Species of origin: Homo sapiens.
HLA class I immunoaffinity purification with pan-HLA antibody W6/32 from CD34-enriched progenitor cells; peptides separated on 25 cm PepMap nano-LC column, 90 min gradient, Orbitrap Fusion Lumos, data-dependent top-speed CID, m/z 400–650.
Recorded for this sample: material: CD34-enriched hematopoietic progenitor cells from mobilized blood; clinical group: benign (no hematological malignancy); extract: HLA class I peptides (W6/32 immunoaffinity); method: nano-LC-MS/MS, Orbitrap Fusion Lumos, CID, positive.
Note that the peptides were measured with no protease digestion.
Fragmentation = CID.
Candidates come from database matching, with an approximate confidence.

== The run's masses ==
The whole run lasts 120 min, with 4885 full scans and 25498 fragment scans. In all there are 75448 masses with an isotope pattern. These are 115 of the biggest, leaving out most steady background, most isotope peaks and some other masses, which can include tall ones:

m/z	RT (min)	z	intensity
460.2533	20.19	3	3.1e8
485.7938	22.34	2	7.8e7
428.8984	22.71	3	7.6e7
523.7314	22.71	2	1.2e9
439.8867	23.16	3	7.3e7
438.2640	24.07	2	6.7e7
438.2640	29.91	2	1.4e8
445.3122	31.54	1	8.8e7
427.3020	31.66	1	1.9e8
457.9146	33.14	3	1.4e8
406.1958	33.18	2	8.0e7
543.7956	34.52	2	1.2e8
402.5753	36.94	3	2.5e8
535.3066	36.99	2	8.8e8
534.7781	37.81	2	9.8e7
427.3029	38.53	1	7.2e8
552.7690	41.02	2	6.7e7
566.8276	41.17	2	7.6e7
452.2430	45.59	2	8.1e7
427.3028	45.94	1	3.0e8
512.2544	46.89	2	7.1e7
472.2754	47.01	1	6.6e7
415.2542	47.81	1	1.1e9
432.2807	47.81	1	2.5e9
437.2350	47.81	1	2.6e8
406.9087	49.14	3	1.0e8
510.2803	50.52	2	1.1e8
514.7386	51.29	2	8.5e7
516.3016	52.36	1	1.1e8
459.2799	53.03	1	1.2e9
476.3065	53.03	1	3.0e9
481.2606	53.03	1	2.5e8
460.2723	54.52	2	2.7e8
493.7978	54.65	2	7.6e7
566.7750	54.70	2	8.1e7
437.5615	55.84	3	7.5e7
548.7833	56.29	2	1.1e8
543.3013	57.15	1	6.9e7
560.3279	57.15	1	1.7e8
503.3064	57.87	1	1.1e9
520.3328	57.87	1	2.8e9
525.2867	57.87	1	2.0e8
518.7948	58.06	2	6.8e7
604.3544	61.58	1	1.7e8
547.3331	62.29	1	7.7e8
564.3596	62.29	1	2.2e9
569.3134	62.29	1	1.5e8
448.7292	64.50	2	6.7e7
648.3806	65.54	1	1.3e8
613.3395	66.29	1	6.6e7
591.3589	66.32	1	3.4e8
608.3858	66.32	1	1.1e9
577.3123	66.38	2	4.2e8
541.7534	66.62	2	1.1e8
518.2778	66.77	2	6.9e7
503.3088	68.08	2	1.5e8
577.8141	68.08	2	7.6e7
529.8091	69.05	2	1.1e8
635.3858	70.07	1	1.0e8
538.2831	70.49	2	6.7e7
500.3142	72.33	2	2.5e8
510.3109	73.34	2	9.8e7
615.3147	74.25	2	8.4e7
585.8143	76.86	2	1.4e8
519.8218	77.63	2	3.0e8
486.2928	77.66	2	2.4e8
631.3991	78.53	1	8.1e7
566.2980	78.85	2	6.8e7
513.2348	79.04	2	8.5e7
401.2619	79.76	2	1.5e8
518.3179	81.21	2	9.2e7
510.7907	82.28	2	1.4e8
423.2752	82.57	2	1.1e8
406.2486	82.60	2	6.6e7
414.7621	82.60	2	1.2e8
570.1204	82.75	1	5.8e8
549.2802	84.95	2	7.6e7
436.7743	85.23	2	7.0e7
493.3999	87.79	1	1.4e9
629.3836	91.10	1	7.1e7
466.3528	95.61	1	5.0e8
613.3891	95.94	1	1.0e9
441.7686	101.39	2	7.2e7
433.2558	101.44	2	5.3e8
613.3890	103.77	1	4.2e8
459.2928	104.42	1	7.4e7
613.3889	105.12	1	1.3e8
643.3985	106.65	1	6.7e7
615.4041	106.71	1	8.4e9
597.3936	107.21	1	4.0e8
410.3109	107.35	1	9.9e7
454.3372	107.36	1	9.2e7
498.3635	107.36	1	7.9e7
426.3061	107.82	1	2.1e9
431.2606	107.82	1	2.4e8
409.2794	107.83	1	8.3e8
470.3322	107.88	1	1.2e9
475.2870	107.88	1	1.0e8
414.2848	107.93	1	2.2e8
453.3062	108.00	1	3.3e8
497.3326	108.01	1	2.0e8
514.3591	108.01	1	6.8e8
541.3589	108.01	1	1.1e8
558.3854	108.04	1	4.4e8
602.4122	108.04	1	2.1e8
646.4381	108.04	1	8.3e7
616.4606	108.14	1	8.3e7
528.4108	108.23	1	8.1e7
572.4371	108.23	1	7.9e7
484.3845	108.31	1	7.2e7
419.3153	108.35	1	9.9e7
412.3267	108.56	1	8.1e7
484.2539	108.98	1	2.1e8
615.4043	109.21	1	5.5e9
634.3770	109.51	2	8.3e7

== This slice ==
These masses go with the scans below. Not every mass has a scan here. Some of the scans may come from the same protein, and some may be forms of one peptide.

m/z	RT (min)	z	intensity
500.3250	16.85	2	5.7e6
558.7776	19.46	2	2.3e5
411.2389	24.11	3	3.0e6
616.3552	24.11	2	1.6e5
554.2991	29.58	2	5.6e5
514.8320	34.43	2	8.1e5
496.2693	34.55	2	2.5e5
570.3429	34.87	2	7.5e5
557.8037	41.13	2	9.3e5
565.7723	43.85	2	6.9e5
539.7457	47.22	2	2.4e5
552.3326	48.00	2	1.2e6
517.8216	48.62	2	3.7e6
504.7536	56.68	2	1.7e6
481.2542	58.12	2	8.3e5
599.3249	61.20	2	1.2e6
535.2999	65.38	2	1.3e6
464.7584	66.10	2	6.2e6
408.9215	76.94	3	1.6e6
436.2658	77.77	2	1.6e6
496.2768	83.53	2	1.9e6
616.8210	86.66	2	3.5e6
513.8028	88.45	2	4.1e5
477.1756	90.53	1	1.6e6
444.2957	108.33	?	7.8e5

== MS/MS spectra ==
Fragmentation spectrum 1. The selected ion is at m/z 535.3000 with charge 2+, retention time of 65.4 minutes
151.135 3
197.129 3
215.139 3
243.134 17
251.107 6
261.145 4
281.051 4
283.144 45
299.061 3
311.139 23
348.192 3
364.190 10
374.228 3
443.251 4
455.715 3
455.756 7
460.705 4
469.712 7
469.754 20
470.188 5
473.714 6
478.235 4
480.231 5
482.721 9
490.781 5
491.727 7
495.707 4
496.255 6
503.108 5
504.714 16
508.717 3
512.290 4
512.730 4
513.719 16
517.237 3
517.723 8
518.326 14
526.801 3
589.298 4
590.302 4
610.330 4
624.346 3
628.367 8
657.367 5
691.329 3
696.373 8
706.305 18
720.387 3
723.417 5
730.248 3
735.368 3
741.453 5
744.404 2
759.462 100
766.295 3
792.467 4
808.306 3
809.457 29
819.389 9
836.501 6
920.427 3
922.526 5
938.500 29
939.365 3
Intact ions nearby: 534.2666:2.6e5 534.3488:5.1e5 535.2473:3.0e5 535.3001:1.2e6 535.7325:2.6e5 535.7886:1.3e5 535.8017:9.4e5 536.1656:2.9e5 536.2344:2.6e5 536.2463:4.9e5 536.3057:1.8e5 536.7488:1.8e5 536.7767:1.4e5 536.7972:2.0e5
Top candidate: FYGKSLLEL
Estimated confidence: high
Competing matches: none
Peak assignments: 243.134 y2-18 | 261.145 y2 | 283.144 a2 | 311.139 b2 | 374.228 y3 | 443.251 internal-SLLE | 469.754 b8^2 | 496.255 b4 | 696.373 b6 | 741.453 y7-18 | 759.462 y7 | 809.457 b7 | 922.526 y8 | 938.500 b8
Probable co-eluting peptide: AYLLNLNHL [z=2] - 348.192 b3 | 610.330 y5 | 723.417 y6 | 836.501 y7

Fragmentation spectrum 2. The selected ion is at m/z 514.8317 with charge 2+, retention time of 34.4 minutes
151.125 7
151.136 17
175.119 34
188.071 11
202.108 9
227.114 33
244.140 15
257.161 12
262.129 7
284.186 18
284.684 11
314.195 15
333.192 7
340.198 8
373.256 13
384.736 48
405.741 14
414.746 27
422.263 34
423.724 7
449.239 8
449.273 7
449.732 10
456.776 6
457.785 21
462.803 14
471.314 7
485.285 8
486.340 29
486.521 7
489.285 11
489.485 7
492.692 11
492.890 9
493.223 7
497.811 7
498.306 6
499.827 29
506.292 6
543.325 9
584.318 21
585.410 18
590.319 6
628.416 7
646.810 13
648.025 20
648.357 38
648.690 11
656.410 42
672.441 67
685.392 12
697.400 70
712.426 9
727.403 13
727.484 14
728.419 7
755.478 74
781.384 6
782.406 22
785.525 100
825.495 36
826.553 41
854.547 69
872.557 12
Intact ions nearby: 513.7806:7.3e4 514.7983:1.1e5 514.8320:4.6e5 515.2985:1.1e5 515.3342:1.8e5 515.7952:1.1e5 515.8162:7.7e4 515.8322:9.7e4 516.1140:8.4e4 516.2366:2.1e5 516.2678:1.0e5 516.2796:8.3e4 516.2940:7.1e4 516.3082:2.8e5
Top candidate: SRLSVIVVR
Estimated confidence: high
Competing matches: none
Peak assignments: 175.119 y1 | 227.114 b2-17 | 244.140 b2 | 257.161 y2-17 | 340.198 b3-17 | 373.256 y3 | 462.803 y8-17^2 | 471.314 y8^2 | 486.340 y4 | 543.325 b5 | 585.410 y5 | 628.416 a6 | 656.410 b6 | 672.441 y6 | 727.484 a7 | 755.478 b7 | 785.525 y7 | 826.553 a8 | 854.547 b8

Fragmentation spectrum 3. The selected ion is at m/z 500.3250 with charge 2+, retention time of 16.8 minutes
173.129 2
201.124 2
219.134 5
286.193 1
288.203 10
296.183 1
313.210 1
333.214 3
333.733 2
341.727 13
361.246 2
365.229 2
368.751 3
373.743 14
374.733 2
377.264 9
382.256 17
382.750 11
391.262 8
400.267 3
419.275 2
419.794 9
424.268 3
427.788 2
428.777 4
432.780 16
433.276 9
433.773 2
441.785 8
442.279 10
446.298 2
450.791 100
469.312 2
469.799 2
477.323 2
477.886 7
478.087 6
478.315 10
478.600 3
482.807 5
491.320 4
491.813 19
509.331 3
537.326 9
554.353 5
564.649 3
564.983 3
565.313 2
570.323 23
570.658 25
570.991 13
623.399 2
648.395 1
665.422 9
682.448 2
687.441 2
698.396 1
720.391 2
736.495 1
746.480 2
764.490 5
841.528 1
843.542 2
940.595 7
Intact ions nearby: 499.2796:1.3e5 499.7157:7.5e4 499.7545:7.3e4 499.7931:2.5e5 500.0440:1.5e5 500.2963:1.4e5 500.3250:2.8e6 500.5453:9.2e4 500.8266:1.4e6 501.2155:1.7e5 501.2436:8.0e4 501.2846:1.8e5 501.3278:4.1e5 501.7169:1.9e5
Top candidate: RRAGIKVTV
Estimated confidence: high
Competing matches: none
Peak assignments: 201.124 y2-18 | 219.134 y2 | 296.183 b2-17 | 313.210 b2 | 333.214 b6-17^2 | 341.727 b6^2 | 382.256 b7-18^2 | 382.750 b7-17^2 | 391.262 b7^2 | 432.780 b8-18^2 | 433.276 b8-17^2 | 441.785 b8^2 | 446.298 y4 | 491.320 precursor-18^2 | 491.813 precursor-17^2 | 537.326 b5-17 | 554.353 b5 | 665.422 b6-17 | 682.448 b6 | 687.441 y7 | 764.490 b7-17 | 843.542 y8

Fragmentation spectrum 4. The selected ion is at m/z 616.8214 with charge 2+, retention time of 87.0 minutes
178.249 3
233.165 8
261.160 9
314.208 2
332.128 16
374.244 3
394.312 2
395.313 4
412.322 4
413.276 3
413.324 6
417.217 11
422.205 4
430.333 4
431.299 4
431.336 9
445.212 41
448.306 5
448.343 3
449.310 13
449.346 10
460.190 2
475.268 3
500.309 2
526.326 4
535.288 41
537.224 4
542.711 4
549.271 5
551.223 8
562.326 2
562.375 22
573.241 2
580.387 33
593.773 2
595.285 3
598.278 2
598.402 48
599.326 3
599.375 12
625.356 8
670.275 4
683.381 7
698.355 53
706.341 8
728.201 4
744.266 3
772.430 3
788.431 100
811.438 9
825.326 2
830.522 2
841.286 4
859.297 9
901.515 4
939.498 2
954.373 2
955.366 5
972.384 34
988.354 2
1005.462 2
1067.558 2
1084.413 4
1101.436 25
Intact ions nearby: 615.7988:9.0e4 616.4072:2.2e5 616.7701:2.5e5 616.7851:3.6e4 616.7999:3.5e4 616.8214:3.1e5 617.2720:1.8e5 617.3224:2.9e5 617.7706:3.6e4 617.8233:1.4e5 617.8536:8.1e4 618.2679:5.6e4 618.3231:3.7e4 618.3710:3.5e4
Top candidate: AEMLPGVLQQF
Estimated confidence: high
Competing matches: none
Peak assignments: 332.128 b3 | 417.217 a4 | 422.205 y3 | 445.212 b4 | 535.288 y4 | 698.355 b7 | 788.431 y7 | 811.438 b8 | 901.515 y8 | 939.498 b9 | 1067.558 b10

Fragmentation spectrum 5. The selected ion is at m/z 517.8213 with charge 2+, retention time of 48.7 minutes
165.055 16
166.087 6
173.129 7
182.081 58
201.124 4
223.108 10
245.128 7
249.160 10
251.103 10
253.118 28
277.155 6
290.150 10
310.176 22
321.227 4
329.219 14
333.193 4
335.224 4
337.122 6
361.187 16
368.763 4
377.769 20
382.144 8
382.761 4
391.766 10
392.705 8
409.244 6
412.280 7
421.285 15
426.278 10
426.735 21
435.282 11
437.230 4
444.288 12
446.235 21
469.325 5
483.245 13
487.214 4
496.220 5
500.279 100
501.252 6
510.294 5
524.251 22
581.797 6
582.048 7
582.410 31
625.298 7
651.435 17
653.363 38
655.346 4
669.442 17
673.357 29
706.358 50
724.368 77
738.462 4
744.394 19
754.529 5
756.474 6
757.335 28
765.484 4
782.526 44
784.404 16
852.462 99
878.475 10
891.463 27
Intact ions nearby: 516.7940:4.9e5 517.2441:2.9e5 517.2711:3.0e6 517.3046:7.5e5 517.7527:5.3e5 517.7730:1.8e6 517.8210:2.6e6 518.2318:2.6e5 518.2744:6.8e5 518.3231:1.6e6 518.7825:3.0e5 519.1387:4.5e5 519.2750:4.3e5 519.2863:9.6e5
Top candidate: ARKLISISF
Estimated confidence: high
Competing matches: none
Peak assignments: 166.087 y1 | 253.118 y2 | 335.224 b6^2 | 382.761 b7-18^2 | 391.766 b7^2 | 426.278 b8-18^2 | 435.282 b8^2 | 469.325 b4 | 582.410 b5 | 651.435 b6-18 | 669.442 b6 | 754.529 a7 | 782.526 b7
Probable co-eluting peptide: AAFAYTVKY [z=2] - 182.081 y1 | 290.150 b3 | 310.176 y2 | 361.187 b4 | 409.244 y3 | 510.294 y4 | 524.251 b5 | 625.298 b6 | 673.357 y5 | 724.368 b7 | 744.394 y6 | 852.462 b8 | 891.463 y7

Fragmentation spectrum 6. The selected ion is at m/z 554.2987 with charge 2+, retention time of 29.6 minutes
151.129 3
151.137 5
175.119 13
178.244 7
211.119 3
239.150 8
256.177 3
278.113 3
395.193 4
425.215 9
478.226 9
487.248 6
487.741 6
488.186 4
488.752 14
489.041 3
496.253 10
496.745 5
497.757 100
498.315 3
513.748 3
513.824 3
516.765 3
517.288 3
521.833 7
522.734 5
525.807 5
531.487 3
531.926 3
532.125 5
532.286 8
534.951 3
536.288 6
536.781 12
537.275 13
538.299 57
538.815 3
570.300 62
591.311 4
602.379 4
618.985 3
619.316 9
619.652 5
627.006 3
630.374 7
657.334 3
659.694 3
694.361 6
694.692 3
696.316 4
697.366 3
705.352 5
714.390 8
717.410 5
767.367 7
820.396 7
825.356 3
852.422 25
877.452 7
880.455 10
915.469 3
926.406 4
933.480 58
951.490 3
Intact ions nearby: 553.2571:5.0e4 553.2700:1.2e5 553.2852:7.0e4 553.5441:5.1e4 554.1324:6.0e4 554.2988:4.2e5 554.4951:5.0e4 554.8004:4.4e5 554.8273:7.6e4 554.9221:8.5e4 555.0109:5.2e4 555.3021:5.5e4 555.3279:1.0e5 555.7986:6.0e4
Top candidate: VRFNISTDR
Estimated confidence: high
Competing matches: none
Peak assignments: 175.119 y1 | 239.150 b2-17 | 256.177 b2 | 478.226 y4 | 496.253 y8-17^2 | 517.288 b4 | 591.311 y5 | 602.379 a5 | 630.374 b5 | 705.352 y6 | 717.410 b6 | 852.422 y7 | 915.469 b8-18 | 933.480 b8

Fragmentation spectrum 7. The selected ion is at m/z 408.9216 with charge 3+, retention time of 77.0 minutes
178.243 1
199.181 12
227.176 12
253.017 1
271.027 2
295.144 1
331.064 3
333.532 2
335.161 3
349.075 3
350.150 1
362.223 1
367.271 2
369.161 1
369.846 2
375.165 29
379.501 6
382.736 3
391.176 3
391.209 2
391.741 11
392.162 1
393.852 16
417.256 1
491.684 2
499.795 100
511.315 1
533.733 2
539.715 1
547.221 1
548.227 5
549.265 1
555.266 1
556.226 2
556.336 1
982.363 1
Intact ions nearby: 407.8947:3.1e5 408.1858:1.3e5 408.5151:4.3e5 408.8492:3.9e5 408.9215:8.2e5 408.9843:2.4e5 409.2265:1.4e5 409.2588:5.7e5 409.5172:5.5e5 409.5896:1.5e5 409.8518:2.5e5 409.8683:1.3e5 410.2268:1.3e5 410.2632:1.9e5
Top candidate: ILPIKFPHLF
Estimated confidence: low
Competing matches: none
Peak assignments: 199.181 a2 | 227.176 b2 | 333.532 y8^3 | 499.795 y8^2 | 556.336 y9^2

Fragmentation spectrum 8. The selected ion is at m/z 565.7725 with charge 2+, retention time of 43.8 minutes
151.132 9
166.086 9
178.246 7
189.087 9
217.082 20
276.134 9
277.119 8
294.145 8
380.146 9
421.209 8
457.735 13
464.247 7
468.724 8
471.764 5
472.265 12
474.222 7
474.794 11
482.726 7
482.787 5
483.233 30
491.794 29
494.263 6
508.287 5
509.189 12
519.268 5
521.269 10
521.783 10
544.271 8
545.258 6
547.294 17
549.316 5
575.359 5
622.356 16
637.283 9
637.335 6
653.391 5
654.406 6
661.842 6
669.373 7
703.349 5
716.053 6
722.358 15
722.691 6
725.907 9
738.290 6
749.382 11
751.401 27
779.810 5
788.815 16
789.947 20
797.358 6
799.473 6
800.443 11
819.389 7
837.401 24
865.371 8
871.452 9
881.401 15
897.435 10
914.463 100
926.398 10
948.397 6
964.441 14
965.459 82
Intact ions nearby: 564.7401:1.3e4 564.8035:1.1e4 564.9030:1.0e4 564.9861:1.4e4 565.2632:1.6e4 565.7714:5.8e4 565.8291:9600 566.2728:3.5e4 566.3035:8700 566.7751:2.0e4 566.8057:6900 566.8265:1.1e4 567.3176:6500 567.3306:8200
Top candidate: SEYEKSLQF
Estimated confidence: high
Competing matches: none
Peak assignments: 166.086 y1 | 189.087 a2 | 217.082 b2 | 276.134 y2-18 | 277.119 y2-17 | 294.145 y2 | 380.146 b3 | 421.209 internal-YEK | 457.735 y7^2 | 483.233 b8^2 | 494.263 y4 | 509.189 b4 | 622.356 y5 | 637.283 b5 | 751.401 y6 | 819.389 b7-18 | 837.401 b7 | 897.435 y7-17 | 914.463 y7 | 965.459 b8

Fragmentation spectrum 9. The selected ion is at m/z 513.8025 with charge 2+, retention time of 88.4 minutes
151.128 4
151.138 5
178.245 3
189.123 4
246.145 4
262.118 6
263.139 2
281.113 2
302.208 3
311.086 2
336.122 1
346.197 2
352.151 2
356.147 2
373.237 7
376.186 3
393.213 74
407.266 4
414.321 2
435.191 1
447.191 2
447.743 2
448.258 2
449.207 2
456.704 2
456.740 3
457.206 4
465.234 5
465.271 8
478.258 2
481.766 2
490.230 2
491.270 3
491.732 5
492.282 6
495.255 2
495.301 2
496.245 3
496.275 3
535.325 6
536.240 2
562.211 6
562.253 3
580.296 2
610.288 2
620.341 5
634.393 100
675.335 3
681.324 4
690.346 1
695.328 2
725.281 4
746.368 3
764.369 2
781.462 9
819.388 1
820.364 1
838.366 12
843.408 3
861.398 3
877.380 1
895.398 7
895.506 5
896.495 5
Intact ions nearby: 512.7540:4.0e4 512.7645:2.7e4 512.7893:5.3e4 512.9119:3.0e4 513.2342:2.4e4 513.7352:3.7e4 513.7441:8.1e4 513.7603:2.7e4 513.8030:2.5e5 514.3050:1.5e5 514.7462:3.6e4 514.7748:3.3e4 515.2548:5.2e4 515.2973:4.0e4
Top candidate: PLPVQVFNL
Estimated confidence: high
Competing matches: none
Peak assignments: 246.145 y2 | 262.118 internal-FN | 376.186 y3-17 | 393.213 y3 | 407.266 b4 | 492.282 y4 | 535.325 b5 | 620.341 y5 | 634.393 b6 | 781.462 b7 | 895.506 b8
Probable co-eluting peptide: SLMDDYLGL [z=2] - 189.123 y2 | 302.208 y3 | 447.191 b4 | 465.271 y4 | 580.296 y5 | 695.328 y6 | 725.281 b6 | 838.366 b7

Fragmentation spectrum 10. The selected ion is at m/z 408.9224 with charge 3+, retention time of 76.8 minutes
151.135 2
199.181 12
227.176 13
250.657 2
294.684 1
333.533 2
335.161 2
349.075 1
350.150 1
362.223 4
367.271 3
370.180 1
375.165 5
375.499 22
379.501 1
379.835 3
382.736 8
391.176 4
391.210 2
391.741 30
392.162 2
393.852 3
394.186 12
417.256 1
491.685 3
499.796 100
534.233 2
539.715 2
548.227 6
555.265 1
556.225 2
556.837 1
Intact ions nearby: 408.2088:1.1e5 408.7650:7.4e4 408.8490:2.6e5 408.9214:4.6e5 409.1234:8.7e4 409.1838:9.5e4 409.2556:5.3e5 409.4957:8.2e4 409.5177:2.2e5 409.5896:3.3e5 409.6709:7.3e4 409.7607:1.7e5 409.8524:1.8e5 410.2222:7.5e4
Top candidate: ILPIKFPHLF
Estimated confidence: very low
Competing matches: none
Peak assignments: 199.181 a2 | 227.176 b2 | 333.533 y8^3 | 499.796 y8^2

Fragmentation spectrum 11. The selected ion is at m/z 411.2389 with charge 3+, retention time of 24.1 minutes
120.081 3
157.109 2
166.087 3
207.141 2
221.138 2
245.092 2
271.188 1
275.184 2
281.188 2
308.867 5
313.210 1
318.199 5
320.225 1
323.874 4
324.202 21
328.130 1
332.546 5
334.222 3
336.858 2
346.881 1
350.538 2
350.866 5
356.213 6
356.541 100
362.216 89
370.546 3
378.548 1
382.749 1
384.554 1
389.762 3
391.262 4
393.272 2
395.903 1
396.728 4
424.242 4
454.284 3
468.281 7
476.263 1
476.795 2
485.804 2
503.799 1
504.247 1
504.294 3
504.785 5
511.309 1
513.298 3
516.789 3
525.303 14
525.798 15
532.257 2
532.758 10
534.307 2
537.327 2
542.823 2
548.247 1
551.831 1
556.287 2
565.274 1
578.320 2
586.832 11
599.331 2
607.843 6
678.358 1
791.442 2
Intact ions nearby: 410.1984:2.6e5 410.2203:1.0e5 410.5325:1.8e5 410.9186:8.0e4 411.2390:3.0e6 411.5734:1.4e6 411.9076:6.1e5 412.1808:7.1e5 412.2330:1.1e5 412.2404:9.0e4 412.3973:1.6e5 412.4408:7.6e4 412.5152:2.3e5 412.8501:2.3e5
Top candidate: RRQLLRENF
Estimated confidence: fairly high
Competing matches: none
Peak assignments: 120.081 F immonium | 157.109 b2^2 | 166.087 y1 | 221.138 b3^2 | 313.210 b2 | 334.222 b5^2 | 424.242 b3-17 | 468.281 b7-17^2 | 476.795 b7^2 | 525.303 b8-17^2 | 537.327 b4-17 | 548.247 y4-17 | 565.274 y4 | 678.358 y5 | 791.442 y6

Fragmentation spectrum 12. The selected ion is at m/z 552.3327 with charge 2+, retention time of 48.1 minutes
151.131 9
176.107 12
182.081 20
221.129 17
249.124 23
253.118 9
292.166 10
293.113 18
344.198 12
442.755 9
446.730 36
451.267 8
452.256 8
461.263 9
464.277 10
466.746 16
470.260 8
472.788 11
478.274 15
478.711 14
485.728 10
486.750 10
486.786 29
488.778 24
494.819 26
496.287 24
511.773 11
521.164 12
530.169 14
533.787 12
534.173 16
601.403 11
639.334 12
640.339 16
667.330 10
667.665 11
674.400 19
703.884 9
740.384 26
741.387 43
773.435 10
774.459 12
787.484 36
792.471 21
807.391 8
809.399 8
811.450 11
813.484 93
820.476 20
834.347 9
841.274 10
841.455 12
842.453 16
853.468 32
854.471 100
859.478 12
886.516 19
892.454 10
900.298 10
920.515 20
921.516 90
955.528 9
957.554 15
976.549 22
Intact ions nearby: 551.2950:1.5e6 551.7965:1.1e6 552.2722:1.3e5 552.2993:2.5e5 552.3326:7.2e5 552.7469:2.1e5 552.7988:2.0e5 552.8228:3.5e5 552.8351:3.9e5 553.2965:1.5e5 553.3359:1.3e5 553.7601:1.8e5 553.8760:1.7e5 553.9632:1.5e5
Top candidate: KRFEIINAI
Estimated confidence: fairly high
Competing matches: none
Peak assignments: 442.755 b7-17^2 | 451.267 b7^2 | 478.274 b8-17^2 | 486.786 b8^2 | 674.400 b5 | 787.484 b6 | 955.528 b8-17 | 957.554 y8-18
Probable co-eluting peptide: FTITKTVEY [z=2] - 182.081 y1 | 249.124 b2 | 639.334 y5 | 740.384 y6 | 853.468 y7 | 920.515 b8

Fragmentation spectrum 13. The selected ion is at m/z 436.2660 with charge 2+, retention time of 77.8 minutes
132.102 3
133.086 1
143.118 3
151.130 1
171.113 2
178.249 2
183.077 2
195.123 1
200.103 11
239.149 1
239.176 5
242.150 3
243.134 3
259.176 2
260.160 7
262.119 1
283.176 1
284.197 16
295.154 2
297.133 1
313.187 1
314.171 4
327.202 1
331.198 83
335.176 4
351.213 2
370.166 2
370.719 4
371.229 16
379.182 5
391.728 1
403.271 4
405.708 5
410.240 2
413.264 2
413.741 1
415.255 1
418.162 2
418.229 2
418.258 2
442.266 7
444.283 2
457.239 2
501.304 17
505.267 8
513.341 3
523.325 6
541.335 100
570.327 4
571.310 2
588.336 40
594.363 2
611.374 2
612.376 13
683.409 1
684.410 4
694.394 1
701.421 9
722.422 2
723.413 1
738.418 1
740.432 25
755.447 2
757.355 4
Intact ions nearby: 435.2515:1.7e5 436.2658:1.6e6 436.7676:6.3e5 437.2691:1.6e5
Top candidate: GLISGLAQL
Estimated confidence: high
Competing matches: none
Peak assignments: 132.102 y1 | 143.118 a2 | 171.113 b2 | 200.103 internal-AQ | 242.150 y2-18 | 243.134 y2-17 | 260.160 y2 | 284.197 b3 | 313.187 y3-18 | 314.171 y3-17 | 331.198 y3 | 371.229 b4 | 410.240 b5-18 | 444.283 y4 | 501.304 y5 | 513.341 a6 | 523.325 b6-18 | 541.335 b6 | 570.327 y6-18 | 571.310 y6-17 | 588.336 y6 | 594.363 b7-18 | 612.376 b7 | 683.409 y7-18 | 701.421 y7 | 722.422 b8-18 | 740.432 b8

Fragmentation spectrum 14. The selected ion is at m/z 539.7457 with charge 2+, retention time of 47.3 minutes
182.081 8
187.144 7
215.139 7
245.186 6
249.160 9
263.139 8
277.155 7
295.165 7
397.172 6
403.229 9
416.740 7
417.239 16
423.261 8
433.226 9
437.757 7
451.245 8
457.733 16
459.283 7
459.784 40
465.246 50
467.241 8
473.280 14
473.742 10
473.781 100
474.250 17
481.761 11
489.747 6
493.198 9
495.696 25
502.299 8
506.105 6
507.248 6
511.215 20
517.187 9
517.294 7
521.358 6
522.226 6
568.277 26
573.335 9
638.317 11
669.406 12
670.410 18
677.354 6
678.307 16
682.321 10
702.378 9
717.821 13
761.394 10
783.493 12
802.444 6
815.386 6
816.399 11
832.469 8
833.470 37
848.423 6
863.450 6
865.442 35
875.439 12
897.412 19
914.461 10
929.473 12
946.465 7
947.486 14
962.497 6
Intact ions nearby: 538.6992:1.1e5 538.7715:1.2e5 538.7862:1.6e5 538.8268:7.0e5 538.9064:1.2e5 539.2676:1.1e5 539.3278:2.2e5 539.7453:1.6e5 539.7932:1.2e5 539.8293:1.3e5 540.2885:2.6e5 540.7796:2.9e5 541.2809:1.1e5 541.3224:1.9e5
Top candidate: LAYGYNSQY
Estimated confidence: fairly high
Competing matches: none
Peak assignments: 182.081 y1 | 397.172 y3 | 511.215 y4 | 568.277 b5 | 682.321 b6 | 897.412 b8

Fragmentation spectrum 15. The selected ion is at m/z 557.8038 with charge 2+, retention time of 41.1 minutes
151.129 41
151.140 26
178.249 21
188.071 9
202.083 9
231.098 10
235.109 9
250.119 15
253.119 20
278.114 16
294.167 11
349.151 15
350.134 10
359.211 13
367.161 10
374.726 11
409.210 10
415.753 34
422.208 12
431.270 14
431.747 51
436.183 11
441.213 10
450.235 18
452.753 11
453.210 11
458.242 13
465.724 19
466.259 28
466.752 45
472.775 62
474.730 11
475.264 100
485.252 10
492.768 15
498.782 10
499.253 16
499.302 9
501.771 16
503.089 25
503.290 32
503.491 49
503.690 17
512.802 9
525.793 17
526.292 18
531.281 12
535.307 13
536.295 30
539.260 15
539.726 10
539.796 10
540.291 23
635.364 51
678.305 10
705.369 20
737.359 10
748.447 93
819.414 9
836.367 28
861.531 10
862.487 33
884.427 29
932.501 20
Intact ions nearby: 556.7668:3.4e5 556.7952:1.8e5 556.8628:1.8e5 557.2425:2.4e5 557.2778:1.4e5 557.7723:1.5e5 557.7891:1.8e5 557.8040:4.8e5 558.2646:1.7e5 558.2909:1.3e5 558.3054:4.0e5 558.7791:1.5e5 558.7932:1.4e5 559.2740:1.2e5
Top candidate: HRLEVINSF
Estimated confidence: high
Competing matches: none
Peak assignments: 235.109 y2-18 | 253.119 y2 | 294.167 b2 | 349.151 y3-18 | 350.134 y3-17 | 367.161 y3 | 374.726 b6^2 | 431.747 b7^2 | 466.259 b8-18^2 | 466.752 b8-17^2 | 475.264 b8^2 | 536.295 b4 | 635.364 b5 | 748.447 b6 | 862.487 b7 | 932.501 b8-17

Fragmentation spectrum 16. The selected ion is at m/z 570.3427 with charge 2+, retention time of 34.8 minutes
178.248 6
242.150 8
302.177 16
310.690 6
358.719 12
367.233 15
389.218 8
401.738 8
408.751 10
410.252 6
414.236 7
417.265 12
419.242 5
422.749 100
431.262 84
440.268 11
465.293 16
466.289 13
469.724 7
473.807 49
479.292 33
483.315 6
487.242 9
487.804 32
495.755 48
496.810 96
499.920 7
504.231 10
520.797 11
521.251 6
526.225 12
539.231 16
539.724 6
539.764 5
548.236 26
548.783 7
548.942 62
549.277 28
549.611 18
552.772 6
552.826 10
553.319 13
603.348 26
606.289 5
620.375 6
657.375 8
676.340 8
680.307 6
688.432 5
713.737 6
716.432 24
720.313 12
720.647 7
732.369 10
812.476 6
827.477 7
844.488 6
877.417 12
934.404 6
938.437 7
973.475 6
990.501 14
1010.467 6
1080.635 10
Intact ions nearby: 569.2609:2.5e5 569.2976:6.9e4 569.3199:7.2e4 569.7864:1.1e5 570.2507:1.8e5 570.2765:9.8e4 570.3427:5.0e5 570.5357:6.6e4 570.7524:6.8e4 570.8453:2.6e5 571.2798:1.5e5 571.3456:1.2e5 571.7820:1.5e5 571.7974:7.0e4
Top candidate: RRAVHLQLF
Estimated confidence: high
Competing matches: none
Peak assignments: 302.177 b5-17^2 | 310.690 b5^2 | 358.719 b6-17^2 | 367.233 b6^2 | 389.218 y3-18 | 422.749 b7-17^2 | 431.262 b7^2 | 466.289 b4-17 | 479.292 b8-17^2 | 483.315 b4 | 487.804 b8^2 | 603.348 b5-17 | 620.375 b5 | 657.375 y5 | 716.432 b6-17 | 827.477 y7 | 844.488 b7-17

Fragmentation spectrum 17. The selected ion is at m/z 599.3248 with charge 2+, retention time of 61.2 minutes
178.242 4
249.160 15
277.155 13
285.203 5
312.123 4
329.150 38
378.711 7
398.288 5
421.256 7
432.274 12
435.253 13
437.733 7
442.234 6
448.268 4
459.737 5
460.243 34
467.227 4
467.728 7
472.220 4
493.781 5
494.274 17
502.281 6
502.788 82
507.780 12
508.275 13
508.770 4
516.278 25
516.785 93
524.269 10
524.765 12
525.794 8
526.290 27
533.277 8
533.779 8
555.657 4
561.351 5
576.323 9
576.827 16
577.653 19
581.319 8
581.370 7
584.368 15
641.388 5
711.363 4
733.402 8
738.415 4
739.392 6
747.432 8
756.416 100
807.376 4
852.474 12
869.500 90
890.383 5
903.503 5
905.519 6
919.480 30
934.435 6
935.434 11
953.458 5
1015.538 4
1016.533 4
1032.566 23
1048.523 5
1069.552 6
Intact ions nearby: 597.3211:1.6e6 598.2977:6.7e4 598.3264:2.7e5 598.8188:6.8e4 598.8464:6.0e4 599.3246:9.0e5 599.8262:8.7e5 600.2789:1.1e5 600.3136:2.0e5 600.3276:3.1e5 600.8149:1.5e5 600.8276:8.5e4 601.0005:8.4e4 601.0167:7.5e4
Top candidate: KRLWGDIYF
Estimated confidence: high
Competing matches: none
Peak assignments: 249.160 internal-IY-28 | 277.155 internal-IY | 285.203 b2 | 329.150 y2 | 378.711 b6^2 | 398.288 b3 | 435.253 b7^2 | 442.234 y3 | 472.220 internal-LWGD | 507.780 b8-18^2 | 508.275 b8-17^2 | 516.785 b8^2 | 584.368 b4 | 641.388 b5 | 739.392 b6-17 | 756.416 b6 | 852.474 b7-17 | 869.500 b7 | 1015.538 b8-17 | 1016.533 b8-17 13C | 1032.566 b8 | 1069.552 y8

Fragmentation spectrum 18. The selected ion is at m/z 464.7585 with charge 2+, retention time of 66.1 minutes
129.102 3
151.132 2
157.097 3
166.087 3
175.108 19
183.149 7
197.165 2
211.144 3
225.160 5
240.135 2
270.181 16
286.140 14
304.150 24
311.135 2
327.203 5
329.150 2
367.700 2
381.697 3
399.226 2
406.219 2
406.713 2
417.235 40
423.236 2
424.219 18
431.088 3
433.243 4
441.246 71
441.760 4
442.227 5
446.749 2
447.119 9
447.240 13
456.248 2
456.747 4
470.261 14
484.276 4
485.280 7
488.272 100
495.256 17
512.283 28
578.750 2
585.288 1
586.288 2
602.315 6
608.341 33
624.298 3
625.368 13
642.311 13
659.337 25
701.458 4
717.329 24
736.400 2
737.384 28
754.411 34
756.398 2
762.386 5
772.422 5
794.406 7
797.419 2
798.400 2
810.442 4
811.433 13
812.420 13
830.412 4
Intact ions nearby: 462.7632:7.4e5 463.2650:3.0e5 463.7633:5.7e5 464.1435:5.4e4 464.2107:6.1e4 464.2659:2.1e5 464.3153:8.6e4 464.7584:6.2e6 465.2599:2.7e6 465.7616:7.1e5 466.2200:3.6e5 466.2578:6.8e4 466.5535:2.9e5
Top candidate: GVLGNALEGV
Estimated confidence: high
Competing matches: none
Peak assignments: 129.102 a2 | 157.097 b2 | 175.108 y2 | 270.181 b3 | 286.140 y3-18 | 304.150 y3 | 327.203 b4 | 399.226 y4-18 | 417.235 y4 | 423.236 b5-18 | 424.219 b5-17 | 441.246 b5 | 456.248 precursor-17^2 | 470.261 y5-18 | 488.272 y5 | 495.256 b6-17 | 512.283 b6 | 585.288 y6-17 | 602.315 y6 | 608.341 b7-17 | 625.368 b7 | 642.311 y7-17 | 659.337 y7 | 736.400 b8-18 | 737.384 b8-17 | 754.411 b8 | 772.422 y8 | 794.406 b9-17 | 811.433 b9

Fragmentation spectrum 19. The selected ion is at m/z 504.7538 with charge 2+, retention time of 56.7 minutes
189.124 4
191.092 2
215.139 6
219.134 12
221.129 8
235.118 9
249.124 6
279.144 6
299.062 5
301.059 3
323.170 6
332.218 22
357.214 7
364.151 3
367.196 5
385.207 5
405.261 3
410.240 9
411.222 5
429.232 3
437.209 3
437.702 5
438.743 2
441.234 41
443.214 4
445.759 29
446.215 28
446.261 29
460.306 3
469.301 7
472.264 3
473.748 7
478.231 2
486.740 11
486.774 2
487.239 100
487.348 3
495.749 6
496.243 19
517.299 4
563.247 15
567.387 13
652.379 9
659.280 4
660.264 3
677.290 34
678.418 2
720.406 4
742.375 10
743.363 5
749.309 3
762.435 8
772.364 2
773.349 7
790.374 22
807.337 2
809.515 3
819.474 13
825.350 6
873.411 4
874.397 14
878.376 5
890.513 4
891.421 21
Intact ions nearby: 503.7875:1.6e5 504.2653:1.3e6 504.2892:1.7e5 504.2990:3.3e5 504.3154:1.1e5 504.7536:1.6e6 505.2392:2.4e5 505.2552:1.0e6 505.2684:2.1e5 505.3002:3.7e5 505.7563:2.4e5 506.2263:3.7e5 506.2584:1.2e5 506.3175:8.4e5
Top candidate: TFDQANLTV
Estimated confidence: high
Competing matches: none
Peak assignments: 219.134 y2 | 221.129 a2 | 249.124 b2 | 332.218 y3 | 364.151 b3 | 429.232 y4-17 | 446.261 y4 | 495.749 precursor-18^2 | 496.243 precursor-17^2 | 517.299 y5 | 563.247 b5 | 659.280 b6-18 | 660.264 b6-17 | 677.290 b6 | 742.375 y7-18 | 743.363 y7-17 | 772.364 b7-18 | 773.349 b7-17 | 790.374 b7 | 873.411 b8-18 | 874.397 b8-17 | 891.421 b8

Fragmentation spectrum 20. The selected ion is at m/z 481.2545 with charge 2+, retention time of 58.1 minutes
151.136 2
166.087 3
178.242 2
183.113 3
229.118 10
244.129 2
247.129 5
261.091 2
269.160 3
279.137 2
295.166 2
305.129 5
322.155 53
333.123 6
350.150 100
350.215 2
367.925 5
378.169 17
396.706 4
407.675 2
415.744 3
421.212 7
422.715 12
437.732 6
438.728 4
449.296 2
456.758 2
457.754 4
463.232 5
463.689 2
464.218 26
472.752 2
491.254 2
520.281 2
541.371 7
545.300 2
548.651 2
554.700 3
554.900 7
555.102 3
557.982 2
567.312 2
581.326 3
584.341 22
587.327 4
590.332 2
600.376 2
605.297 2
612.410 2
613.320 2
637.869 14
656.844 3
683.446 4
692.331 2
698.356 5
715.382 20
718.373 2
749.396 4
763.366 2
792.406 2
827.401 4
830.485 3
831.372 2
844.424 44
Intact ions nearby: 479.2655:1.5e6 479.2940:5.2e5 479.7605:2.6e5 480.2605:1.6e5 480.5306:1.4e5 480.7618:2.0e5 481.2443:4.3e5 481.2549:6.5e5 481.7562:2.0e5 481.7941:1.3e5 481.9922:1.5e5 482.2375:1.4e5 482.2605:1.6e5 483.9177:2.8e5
Top candidate: VVASNIMEV
Estimated confidence: high
Competing matches: none
Peak assignments: 229.118 y2-18 | 247.129 y2 | 378.169 y3 | 491.254 y4 | 567.312 b6-17 | 584.341 b6 | 605.297 y5 | 692.331 y6 | 698.356 b7-17 | 715.382 b7 | 763.366 y7 | 827.401 b8-17 | 844.424 b8

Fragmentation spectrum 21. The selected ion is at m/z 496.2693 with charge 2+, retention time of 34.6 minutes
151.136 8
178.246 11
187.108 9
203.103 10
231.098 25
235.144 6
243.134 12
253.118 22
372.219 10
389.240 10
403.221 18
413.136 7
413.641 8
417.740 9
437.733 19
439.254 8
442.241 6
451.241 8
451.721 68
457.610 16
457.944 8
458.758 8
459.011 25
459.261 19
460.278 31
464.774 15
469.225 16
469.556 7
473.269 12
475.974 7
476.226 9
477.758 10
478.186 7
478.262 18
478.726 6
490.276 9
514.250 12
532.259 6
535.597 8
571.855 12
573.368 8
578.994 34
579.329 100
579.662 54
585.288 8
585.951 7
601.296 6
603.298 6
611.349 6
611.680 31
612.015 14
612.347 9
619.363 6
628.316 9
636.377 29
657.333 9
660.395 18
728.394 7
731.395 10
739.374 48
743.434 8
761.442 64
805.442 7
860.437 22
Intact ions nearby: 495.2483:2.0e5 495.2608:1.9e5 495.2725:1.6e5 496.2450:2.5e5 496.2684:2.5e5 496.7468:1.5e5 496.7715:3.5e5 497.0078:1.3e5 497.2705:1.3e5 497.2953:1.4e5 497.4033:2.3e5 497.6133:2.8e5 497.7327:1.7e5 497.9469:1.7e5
Top candidate: TETSIAKEL
Estimated confidence: high
Competing matches: none
Peak assignments: 203.103 a2 | 231.098 b2 | 243.134 y2-18 | 389.240 y3 | 460.278 y4 | 514.250 b5-18 | 532.259 b5 | 573.368 y5 | 585.288 b6-18 | 603.298 b6 | 660.395 y6 | 731.395 b7 | 743.434 y7-18 | 761.442 y7 | 860.437 b8

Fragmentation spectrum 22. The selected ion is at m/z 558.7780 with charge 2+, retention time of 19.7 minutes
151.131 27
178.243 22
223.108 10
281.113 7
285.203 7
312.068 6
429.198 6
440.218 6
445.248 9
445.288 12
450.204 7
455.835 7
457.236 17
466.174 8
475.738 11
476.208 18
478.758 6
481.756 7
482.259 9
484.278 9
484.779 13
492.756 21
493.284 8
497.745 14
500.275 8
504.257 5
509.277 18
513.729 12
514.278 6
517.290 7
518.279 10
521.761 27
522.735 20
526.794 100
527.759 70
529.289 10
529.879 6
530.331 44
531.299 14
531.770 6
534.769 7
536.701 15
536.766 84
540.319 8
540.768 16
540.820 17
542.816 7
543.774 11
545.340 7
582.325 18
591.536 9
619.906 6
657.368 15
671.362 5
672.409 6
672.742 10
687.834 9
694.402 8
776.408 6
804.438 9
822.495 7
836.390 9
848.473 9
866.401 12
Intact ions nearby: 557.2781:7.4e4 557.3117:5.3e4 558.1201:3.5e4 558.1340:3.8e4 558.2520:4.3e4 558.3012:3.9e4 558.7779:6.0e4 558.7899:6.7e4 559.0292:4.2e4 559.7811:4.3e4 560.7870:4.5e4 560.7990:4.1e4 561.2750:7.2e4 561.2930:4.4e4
Top candidate: unidentified

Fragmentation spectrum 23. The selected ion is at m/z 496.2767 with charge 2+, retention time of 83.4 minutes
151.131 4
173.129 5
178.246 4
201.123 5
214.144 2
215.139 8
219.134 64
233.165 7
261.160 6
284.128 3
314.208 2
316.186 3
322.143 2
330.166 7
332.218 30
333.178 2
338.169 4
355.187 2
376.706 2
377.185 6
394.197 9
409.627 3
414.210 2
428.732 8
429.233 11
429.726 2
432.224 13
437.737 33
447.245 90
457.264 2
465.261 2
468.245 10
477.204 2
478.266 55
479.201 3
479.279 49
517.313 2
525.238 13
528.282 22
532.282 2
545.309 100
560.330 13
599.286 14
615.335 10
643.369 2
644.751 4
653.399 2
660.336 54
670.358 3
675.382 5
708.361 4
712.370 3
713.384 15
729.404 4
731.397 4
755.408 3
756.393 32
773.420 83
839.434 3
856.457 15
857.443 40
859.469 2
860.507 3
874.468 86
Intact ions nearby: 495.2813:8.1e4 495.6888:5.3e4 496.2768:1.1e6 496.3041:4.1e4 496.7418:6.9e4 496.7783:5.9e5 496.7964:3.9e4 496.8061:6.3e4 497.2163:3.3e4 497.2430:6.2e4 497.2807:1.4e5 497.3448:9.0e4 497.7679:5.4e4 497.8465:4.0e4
Top candidate: FLGNLDITV
Estimated confidence: high
Competing matches: none
Peak assignments: 201.123 y2-18 | 215.139 internal-IT | 219.134 y2 | 233.165 a2 | 261.160 b2 | 314.208 y3-18 | 330.166 internal-DIT | 332.218 y3 | 414.210 b4-18 | 429.233 y4-18 | 432.224 b4 | 447.245 y4 | 517.313 a5 | 528.282 b5-17 | 545.309 b5 | 560.330 y5 | 660.336 b6 | 713.384 y7-18 | 731.397 y7 | 755.408 b7-18 | 756.393 b7-17 | 773.420 b7 | 856.457 b8-18 | 857.443 b8-17 | 874.468 b8

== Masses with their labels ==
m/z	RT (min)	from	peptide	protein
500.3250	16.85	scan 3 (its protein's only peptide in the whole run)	RRAGIKVTV	PARK7 (rests on one peptide)
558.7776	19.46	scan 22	no label	-
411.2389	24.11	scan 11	RRQLLRENF	LIG1
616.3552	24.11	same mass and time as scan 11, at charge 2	RRQLLRENF	LIG1
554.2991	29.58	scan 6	VRFNISTDR	CSDE1
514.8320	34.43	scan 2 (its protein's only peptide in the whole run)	SRLSVIVVR	PIWIL4 (rests on one peptide)
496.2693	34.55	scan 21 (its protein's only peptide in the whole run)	TETSIAKEL	USP34 (rests on one peptide)
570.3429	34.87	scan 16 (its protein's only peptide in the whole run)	RRAVHLQLF	DENND1C (rests on one peptide)
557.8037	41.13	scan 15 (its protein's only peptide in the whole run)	HRLEVINSF	LRATD2 (rests on one peptide)
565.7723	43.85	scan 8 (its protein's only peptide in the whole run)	SEYEKSLQF	RPAIN (rests on one peptide)
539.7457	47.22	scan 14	LAYGYNSQY	NASP
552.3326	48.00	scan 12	KRFEIINAI	NAP1L1
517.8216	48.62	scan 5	ARKLISISF	TBC1D2B
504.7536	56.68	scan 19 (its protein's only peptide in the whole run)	TFDQANLTV	LGALS1 (rests on one peptide)
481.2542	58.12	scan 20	VVASNIMEV	PFKFB3
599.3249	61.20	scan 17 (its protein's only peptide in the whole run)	KRLWGDIYF	EFTUD2 (rests on one peptide)
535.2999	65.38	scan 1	FYGKSLLEL	NASP
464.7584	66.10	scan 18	GVLGNALEGV	NASP
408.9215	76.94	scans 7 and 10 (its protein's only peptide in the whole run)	ILPIKFPHLF (uncertain)	VPS4B (or a close relative), if the peptide is right (rests on one peptide)
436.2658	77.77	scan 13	GLISGLAQL	SLC40A1
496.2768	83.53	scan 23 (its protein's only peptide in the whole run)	FLGNLDITV	RBM15 (rests on one peptide)
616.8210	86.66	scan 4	AEMLPGVLQQF	NDRG1
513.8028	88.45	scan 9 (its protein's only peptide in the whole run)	PLPVQVFNL	GPS1 (rests on one peptide)
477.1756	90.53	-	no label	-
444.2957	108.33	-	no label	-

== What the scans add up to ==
- Scans 1, 14 and 18: 3 peptides of Nuclear autoantigenic sperm protein (NASP, P49321). These scans cover residues 90-98, 104-113 and 592-600 of its 788 residues.